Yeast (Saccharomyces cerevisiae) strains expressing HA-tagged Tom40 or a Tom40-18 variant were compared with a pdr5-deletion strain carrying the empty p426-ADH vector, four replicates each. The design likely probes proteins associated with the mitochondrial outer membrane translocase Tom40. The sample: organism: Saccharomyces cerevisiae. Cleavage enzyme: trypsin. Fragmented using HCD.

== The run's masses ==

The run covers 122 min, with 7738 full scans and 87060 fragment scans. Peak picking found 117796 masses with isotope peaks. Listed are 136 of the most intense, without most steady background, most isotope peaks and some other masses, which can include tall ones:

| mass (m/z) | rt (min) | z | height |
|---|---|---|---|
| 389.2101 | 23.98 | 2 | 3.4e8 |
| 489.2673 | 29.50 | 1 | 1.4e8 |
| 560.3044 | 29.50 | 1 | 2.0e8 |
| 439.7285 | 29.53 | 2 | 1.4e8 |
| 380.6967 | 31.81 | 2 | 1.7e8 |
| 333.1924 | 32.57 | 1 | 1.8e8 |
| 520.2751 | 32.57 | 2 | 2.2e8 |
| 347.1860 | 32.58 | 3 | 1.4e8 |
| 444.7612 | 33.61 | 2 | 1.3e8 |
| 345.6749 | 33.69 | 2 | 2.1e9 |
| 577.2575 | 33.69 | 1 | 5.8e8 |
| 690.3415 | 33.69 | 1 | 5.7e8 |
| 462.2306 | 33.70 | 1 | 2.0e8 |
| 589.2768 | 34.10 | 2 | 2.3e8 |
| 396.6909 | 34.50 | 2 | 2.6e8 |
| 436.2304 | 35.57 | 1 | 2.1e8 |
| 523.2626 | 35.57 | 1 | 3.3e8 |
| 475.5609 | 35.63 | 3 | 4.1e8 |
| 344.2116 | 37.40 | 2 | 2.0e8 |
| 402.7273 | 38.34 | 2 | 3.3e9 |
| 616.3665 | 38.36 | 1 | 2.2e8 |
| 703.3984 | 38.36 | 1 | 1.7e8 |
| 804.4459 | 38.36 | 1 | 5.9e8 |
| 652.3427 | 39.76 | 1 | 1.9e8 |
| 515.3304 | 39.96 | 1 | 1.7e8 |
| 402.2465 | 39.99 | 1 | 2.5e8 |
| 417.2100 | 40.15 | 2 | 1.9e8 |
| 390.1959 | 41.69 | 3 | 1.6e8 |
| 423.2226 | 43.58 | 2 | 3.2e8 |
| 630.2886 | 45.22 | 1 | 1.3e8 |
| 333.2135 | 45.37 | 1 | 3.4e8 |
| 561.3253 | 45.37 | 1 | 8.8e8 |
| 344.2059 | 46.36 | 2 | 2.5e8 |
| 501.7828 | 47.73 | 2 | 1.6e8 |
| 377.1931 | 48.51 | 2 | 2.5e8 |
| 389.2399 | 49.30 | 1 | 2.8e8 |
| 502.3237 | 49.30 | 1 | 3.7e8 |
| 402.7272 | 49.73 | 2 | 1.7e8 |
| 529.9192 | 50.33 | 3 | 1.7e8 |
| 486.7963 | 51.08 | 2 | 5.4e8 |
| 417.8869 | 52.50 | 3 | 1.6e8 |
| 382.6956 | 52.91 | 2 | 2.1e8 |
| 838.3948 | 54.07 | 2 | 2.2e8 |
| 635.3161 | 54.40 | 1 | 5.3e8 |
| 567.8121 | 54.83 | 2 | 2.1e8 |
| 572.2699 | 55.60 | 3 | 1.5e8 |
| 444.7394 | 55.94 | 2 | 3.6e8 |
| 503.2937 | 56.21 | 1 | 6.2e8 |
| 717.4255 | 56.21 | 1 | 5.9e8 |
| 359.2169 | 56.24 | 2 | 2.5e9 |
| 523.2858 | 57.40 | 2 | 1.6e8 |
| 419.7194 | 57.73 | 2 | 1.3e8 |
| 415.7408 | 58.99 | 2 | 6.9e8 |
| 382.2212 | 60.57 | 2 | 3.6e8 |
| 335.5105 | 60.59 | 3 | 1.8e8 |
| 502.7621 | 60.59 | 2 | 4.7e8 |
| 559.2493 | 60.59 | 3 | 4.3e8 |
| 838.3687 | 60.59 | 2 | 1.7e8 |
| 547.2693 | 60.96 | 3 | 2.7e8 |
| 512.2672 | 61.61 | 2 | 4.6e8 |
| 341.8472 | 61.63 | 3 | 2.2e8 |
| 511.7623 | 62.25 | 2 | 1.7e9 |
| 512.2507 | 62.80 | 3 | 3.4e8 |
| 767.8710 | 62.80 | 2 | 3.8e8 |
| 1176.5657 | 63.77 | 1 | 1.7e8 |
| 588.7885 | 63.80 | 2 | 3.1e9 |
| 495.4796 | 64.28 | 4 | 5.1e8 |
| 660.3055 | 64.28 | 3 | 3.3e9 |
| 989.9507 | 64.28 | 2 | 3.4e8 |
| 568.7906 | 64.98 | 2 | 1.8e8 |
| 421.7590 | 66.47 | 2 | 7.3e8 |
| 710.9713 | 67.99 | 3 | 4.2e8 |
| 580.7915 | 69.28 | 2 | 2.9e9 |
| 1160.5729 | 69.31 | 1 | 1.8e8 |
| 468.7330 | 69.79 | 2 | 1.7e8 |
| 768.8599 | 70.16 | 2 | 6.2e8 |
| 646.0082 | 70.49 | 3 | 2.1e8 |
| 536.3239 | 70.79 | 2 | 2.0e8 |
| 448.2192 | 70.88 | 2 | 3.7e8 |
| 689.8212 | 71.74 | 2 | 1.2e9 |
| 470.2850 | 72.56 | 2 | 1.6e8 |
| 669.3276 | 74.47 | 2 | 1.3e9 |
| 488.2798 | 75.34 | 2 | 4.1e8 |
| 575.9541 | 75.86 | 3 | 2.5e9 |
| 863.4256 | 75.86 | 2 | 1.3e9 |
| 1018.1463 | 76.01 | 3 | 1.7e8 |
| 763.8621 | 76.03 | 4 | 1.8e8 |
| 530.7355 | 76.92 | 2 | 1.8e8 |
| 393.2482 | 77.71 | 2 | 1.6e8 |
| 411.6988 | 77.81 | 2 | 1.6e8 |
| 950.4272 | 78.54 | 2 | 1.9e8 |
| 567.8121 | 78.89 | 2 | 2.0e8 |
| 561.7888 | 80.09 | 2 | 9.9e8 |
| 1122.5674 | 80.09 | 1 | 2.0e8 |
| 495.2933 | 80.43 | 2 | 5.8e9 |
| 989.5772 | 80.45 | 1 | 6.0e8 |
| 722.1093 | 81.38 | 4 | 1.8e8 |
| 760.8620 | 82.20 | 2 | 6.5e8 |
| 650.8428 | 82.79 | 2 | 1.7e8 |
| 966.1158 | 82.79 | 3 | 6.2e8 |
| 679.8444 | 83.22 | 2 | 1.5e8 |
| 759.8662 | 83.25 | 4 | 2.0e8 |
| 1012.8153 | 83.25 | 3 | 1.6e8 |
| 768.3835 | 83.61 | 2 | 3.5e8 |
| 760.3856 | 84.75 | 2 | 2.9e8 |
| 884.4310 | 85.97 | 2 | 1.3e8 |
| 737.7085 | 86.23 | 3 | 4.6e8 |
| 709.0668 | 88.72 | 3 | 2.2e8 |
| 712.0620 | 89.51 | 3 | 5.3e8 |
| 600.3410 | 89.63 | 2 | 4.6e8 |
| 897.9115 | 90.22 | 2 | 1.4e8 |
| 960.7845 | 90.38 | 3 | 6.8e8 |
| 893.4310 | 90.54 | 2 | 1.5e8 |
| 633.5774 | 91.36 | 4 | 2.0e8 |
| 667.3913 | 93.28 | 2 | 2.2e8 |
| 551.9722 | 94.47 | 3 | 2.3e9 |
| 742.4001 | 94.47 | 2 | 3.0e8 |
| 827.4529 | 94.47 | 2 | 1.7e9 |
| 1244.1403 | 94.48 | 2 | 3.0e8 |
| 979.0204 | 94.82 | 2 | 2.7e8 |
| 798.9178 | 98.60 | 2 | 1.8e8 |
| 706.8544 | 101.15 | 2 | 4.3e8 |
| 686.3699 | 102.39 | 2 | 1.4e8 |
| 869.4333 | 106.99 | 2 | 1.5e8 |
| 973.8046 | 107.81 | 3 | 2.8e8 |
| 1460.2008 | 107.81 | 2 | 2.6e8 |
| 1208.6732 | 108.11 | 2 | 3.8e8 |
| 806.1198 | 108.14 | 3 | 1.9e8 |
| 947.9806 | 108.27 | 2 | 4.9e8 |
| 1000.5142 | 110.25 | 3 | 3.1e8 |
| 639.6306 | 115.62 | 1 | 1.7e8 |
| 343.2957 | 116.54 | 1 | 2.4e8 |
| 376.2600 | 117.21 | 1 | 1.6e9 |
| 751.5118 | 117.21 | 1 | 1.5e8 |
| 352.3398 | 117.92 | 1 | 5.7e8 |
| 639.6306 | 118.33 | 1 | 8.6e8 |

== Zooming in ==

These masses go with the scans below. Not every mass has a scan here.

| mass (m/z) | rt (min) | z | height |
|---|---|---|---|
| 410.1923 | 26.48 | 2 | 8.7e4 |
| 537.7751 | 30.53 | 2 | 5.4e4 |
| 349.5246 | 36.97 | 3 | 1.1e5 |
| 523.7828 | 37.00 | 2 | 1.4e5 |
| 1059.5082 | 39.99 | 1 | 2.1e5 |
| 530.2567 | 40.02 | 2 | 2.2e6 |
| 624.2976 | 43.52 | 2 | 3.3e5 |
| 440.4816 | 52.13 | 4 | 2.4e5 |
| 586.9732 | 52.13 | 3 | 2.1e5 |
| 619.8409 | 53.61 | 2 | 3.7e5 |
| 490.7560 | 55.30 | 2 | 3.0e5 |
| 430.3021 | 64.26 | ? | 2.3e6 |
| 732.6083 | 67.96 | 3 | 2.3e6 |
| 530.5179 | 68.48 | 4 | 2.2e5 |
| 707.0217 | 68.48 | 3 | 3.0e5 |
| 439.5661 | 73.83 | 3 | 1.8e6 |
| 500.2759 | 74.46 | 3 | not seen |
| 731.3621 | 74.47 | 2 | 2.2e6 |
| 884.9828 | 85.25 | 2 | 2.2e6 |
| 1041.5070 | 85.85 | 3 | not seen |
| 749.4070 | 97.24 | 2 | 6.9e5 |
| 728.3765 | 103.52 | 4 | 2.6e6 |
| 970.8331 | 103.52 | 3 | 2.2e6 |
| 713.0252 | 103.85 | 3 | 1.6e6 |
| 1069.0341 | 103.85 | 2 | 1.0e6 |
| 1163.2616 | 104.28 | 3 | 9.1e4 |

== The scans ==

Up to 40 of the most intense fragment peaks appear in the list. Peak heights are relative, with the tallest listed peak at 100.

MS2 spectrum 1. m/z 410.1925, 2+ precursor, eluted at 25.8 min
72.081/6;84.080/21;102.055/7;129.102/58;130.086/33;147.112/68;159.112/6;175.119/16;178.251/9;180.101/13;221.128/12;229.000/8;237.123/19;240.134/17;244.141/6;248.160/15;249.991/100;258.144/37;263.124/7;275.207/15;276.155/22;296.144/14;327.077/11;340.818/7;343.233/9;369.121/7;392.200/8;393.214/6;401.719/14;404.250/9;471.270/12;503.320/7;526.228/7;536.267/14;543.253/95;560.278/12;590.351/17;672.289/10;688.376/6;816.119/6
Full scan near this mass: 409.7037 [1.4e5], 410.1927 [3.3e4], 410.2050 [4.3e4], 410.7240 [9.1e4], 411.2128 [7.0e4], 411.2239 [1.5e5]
First choice: none found

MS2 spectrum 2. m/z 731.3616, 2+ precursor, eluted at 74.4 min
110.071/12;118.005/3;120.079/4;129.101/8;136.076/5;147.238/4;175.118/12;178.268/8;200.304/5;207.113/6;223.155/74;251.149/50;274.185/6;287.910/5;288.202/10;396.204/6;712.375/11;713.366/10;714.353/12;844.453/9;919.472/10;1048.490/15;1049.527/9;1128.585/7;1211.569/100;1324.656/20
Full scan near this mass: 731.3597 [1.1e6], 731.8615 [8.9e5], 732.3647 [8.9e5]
First choice: HIYEEIC[+71.0371]SQLR (probable)
Assignments: 110.07: immonium H; 136.08: immonium Y; 175.12: y1; 223.16: a2; 251.15: b2; 288.20: y2; 396.20: b3-H2O; 919.47: y7; 1211.57: y9; 1324.66: y10

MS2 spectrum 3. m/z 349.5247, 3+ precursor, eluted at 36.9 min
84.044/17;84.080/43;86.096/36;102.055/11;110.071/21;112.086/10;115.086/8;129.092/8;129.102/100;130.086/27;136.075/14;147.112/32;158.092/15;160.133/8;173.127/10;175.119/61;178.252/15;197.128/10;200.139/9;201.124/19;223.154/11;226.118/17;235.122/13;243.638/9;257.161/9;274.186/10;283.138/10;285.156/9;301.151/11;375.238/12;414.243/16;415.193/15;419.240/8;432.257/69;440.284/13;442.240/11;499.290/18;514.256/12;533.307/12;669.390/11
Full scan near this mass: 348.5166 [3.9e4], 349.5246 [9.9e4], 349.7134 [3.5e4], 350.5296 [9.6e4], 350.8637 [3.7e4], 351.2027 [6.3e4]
First choice: GDKNVTGTVR (secure)
Assignments: 84.08: immonium K-NH3; 112.09: immonium R-NH3; 158.09: y1-NH3; 175.12: y1; 257.16: y2-NH3; 274.19: y2; 283.14: b3-H2O; 301.15: b3; 375.24: y3; 414.24: y4-H2O; 415.19: b4; 432.26: y4; 514.26: b5; 533.31: y5

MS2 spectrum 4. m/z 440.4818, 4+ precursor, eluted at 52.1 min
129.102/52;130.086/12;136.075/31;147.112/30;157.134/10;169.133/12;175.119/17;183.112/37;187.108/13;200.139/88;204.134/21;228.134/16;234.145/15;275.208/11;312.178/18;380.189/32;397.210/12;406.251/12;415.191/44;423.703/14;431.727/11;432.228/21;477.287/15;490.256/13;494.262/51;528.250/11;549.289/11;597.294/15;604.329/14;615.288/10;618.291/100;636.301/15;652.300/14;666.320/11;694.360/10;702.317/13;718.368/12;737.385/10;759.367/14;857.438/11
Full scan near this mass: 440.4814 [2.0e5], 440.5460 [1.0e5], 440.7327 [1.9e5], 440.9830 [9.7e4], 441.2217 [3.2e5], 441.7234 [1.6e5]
First choice: QVSKPVDVENDAAMKK (probable)
Assignments: 129.10: y1-H2O; 130.09: y1-NH3; 147.11: y1; 200.14: a2; 228.13: b2; 275.21: y2; 406.25: y3; 477.29: y4; 597.29: b11-H2O++; 737.39: b7-NH3

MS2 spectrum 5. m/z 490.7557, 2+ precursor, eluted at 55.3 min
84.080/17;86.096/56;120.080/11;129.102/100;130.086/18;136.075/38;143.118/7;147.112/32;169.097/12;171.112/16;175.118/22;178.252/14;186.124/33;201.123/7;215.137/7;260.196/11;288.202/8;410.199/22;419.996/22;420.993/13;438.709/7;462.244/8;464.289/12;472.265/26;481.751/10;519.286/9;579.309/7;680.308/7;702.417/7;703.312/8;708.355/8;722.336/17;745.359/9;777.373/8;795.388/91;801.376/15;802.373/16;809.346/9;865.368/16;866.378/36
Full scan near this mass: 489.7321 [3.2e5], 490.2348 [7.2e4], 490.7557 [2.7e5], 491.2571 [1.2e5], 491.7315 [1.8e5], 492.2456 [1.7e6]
First choice: GKSEDGFLK (secure)
Assignments: 84.08: immonium K-NH3; 86.10: immonium L/I; 120.08: immonium F; 129.10: y1-H2O; 130.09: y1-NH3; 147.11: y1; 169.10: b2-NH3; 186.12: b2; 260.20: y2; 462.24: y8++; 464.29: y4; 481.75: parent-H2O++; 579.31: y5; 708.36: y6; 777.37: y7-H2O; 795.39: y7

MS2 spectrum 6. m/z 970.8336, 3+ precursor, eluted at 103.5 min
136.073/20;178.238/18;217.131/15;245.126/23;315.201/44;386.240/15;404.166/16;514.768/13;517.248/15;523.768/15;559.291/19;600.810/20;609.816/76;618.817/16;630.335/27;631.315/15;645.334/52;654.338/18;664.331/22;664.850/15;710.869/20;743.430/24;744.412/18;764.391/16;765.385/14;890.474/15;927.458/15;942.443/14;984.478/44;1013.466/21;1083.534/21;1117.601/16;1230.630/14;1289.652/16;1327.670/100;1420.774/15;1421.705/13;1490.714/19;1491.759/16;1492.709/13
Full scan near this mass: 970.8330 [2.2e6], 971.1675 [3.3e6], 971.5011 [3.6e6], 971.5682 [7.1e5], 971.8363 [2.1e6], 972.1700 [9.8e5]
First choice: EHHLIIFSSATALYPFVGYSQYAPAK (secure)
Assignments: 136.07: immonium Y; 217.13: int(PF-CO); 245.13: int(PF); 315.20: y3; 386.24: y4; 404.17: b3; 517.25: b4; 523.77: b9-H2O++; 559.29: b10-H2O++; 609.82: b11-H2O++; 618.82: b11++; 630.34: b5; 645.33: b12-H2O++; 654.34: b12++; 664.33: y12++; 710.87: b13++; 743.43: b6; 764.39: y7; 890.47: b7; 927.46: y8; 984.48: y9; 1083.53: y10; 1230.63: y11; 1289.65: b12-H2O; 1327.67: y12; 1420.77: b13; 1490.71: y13

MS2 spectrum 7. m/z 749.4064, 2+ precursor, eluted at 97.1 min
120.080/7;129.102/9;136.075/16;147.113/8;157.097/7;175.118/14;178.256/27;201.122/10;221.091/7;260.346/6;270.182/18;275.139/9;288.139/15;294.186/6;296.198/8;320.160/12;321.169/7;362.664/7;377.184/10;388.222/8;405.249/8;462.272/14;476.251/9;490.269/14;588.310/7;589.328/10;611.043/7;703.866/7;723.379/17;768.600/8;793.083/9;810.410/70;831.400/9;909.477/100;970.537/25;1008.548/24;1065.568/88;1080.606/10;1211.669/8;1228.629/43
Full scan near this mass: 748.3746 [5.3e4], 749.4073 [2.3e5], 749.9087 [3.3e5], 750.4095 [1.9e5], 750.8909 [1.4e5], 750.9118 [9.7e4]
First choice: VGIYGVVSSFNTVR (secure)
Assignments: 120.08: immonium F; 129.10: a2; 136.08: immonium Y; 157.10: b2; 175.12: y1; 201.12: int(TV); 221.09: int(YG); 270.18: b3; 320.16: int(YGV); 462.27: a5; 490.27: b5; 589.33: b6; 723.38: y6; 810.41: y7; 909.48: y8; 1008.55: y9; 1065.57: y10; 1228.63: y11

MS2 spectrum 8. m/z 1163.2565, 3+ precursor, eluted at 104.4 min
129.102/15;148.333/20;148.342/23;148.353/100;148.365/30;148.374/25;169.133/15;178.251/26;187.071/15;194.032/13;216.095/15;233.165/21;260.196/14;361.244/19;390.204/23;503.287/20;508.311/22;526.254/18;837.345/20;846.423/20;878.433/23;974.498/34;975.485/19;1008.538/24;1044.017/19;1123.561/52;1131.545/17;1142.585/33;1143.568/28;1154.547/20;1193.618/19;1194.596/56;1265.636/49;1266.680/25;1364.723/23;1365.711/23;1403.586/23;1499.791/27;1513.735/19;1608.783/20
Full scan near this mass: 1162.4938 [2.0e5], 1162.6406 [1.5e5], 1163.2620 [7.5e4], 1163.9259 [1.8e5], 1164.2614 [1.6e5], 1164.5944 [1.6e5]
First choice: FIELSQQQPAPVEAEITGGEVAANGDNTLFTIK (probable)
Assignments: 129.10: y1-H2O; 233.17: a2; 260.20: y2; 361.24: y3; 390.20: b3; 503.29: b4; 508.31: y4; 526.25: int(PVEAE); 846.42: b7; 974.50: b8; 975.49: y19++; 1008.54: y9; 1142.59: b10; 1193.62: y11

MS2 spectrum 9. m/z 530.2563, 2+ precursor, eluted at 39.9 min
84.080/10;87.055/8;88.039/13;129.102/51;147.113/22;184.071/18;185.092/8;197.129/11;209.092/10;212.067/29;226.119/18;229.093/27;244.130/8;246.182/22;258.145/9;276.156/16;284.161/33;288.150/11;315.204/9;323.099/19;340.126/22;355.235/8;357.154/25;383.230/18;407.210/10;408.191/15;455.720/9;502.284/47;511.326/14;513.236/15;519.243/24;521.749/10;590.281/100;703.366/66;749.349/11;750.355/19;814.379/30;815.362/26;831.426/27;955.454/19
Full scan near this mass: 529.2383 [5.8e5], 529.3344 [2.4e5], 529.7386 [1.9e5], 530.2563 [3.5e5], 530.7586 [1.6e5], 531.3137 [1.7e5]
First choice: NNQIANEEK (secure)
Assignments: 84.08: immonium K-NH3; 87.06: a1; 129.10: y1-H2O; 147.11: y1; 212.07: b2-NH3; 229.09: b2; 258.15: y2-H2O; 276.16: y2; 340.13: b3-NH3; 357.15: b3; 407.21: y7-H2O++; 519.24: y4; 521.75: parent-NH3++; 590.28: y5; 703.37: y6; 831.43: y7

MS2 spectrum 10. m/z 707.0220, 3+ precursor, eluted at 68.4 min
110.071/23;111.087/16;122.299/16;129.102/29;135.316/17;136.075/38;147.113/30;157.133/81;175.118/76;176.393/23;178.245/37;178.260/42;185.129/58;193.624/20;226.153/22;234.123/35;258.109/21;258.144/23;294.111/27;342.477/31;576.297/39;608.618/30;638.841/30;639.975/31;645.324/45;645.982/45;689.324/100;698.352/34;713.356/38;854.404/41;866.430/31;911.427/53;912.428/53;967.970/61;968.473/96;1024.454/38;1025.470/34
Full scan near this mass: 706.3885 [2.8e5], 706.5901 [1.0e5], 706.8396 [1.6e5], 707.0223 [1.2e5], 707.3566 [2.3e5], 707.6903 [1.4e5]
First choice: ALLNNSHLFHQMHTEAQK (probable)
Assignments: 110.07: immonium H; 129.10: y1-H2O; 147.11: y1; 157.13: a2; 185.13: b2; 258.14: y2-NH3; 576.30: y5; 713.36: y6; 854.40: y14++; 911.43: y15++; 967.97: y16++; 968.47: y16++ M+1

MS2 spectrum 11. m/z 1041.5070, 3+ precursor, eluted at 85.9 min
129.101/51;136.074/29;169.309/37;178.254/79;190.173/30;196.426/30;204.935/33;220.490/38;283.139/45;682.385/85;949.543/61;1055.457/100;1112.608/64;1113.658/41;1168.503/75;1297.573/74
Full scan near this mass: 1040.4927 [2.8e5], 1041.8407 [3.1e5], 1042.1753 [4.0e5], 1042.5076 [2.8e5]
First choice: KLSAPGQPGLYIDQDELEIDEDEYKEK (uncertain)
Assignments: 129.10: y1-H2O; 136.07: immonium Y; 283.14: int(PGQ); 682.39: b7; 949.54: b10; 1055.46: y8; 1112.61: b11; 1297.57: y10

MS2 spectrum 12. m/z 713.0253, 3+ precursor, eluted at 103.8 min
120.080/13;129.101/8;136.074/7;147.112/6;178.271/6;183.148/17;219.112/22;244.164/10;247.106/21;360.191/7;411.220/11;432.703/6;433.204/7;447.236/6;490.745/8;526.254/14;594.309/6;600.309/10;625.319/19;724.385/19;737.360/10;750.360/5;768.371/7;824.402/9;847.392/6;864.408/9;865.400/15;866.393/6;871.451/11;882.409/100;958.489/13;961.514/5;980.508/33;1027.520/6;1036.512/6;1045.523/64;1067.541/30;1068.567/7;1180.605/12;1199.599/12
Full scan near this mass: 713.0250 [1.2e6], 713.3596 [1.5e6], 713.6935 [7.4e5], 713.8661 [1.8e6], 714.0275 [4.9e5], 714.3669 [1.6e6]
First choice: KGNFFSSNPISSFVVDTYK (secure)
Assignments: 120.08: immonium F; 129.10: y1-H2O; 136.07: immonium Y; 147.11: y1; 411.22: y3; 432.70: b8-H2O++; 433.20: b8-NH3++; 447.24: b4; 526.25: y4; 594.31: b5; 625.32: y5; 724.39: y6; 750.36: b7-H2O; 768.37: b7; 864.41: b8-H2O; 865.40: b8-NH3; 871.45: y7; 882.41: b8; 958.49: y8; 1027.52: y9-H2O; 1045.52: y9

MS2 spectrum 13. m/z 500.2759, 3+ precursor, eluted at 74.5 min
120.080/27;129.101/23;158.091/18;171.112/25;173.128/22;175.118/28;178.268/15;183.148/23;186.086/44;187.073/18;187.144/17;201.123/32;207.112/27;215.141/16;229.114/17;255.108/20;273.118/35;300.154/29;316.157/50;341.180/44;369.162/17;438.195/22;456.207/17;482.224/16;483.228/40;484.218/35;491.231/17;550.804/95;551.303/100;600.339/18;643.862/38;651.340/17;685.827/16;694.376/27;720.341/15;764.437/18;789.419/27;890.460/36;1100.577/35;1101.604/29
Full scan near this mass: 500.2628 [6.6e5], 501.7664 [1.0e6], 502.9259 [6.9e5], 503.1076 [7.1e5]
First choice: LGEVPLTLEDKER (secure)
Assignments: 158.09: y1-NH3; 171.11: b2; 175.12: y1; 300.15: b3; 550.80: y9++; 551.30: y9++ M+1; 600.34: y10++; 789.42: y6; 890.46: y7; 1100.58: y9

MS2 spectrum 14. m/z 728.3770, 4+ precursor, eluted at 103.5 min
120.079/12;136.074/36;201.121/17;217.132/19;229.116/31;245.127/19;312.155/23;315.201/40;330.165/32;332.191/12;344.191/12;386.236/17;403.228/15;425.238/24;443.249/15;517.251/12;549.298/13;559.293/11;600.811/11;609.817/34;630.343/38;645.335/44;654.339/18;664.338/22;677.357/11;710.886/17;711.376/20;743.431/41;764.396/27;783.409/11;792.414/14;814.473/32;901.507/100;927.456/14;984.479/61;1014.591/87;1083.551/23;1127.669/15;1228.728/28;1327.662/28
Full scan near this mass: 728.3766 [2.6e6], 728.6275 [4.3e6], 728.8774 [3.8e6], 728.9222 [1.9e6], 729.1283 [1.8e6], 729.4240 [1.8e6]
The same neutral mass as scan 6, at another charge and at about the same time. Recurring here: scan 6's y3, y4, y7, y8, y9, y10, y12 and y12++.
First choice: EHHLIIFSSATALYPFVGYSQYAPAK (secure)
Assignments: 120.08: immonium F; 136.07: immonium Y; 201.12: y2-NH3; 217.13: int(PF-CO); 245.13: int(PF); 315.20: y3; 386.24: y4; 517.25: b4; 549.30: y5; 559.29: b10-H2O++; 609.82: b11-H2O++; 630.34: b5; 645.34: b12-H2O++; 654.34: b12++; 664.34: y12++; 677.36: y6; 710.89: b13++; 743.43: b6; 764.40: y7; 783.41: b14-H2O++; 792.41: b14++; 927.46: y8; 984.48: y9; 1083.55: y10; 1327.66: y12

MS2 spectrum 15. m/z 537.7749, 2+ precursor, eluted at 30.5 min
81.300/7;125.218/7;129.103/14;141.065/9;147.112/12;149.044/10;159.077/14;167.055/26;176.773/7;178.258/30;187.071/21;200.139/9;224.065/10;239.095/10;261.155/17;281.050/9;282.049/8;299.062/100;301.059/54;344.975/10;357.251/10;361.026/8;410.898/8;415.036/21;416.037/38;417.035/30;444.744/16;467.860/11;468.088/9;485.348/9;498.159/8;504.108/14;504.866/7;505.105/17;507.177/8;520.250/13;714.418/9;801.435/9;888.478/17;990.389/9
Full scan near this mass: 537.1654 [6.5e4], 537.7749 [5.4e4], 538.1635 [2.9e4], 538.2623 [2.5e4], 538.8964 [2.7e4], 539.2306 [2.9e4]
First choice: GESSNDKPLK (secure)
Assignments: 129.10: y1-H2O; 147.11: y1; 159.08: a2; 187.07: b2; 357.25: y3; 444.74: y8++; 485.35: y4; 714.42: y6; 801.44: y7; 888.48: y8

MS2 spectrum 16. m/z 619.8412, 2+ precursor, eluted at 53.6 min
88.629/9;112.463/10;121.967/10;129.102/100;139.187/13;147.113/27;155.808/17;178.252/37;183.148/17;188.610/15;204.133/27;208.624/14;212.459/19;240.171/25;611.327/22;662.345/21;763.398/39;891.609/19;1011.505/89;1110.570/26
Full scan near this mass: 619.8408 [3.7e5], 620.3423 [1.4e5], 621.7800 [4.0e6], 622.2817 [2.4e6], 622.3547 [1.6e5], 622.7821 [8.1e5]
First choice: KVTFTGSTNVGK (secure)
Assignments: 129.10: y1-H2O; 147.11: y1; 204.13: y2; 611.33: parent-NH3++; 662.35: y7; 763.40: y8; 1011.51: y10; 1110.57: y11

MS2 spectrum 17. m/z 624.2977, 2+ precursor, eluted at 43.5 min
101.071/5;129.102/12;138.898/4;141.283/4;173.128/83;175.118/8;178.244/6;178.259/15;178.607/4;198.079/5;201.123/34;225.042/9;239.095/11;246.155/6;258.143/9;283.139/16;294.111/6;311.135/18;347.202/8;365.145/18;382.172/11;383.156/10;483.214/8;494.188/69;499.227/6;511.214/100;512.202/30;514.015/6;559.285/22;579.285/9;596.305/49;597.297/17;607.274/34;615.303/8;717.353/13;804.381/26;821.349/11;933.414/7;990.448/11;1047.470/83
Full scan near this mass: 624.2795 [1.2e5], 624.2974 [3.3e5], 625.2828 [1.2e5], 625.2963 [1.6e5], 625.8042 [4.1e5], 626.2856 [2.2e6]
First choice: TVGGESGTPDTAR (secure)
Assignments: 173.13: a2; 175.12: y1; 201.12: b2; 246.16: y2; 258.14: b3; 347.20: y3; 559.29: y5; 717.35: y7; 804.38: y8; 933.41: y9; 990.45: y10; 1047.47: y11

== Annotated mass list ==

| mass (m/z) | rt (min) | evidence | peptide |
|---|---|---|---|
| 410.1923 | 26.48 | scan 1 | unknown |
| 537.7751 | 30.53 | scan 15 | GESSNDKPLK |
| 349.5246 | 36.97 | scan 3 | GDKNVTGTVR |
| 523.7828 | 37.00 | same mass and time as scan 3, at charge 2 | GDKNVTGTVR |
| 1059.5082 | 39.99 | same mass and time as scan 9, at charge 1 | NNQIANEEK |
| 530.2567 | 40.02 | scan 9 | NNQIANEEK |
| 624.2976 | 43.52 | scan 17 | TVGGESGTPDTAR |
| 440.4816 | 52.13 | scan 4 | QVSKPVDVENDAAMKK |
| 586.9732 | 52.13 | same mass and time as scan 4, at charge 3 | QVSKPVDVENDAAMKK |
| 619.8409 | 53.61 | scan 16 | KVTFTGSTNVGK |
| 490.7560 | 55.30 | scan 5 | GKSEDGFLK |
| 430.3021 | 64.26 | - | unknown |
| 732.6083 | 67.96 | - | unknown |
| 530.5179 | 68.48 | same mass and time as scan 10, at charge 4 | ALLNNSHLFHQMHTEAQK |
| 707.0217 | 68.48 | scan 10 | ALLNNSHLFHQMHTEAQK |
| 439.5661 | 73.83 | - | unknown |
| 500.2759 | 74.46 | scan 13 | LGEVPLTLEDKER |
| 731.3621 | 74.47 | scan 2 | HIYEEIC[+71.0371]SQLR |
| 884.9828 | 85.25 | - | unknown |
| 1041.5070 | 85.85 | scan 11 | KLSAPGQPGLYIDQDELEIDEDEYKEK (uncertain) |
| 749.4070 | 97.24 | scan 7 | VGIYGVVSSFNTVR |
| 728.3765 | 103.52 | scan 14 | EHHLIIFSSATALYPFVGYSQYAPAK |
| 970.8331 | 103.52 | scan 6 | EHHLIIFSSATALYPFVGYSQYAPAK |
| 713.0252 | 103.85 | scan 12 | KGNFFSSNPISSFVVDTYK |
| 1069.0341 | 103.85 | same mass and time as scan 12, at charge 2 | KGNFFSSNPISSFVVDTYK |
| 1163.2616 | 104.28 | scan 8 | FIELSQQQPAPVEAEITGGEVAANGDNTLFTIK |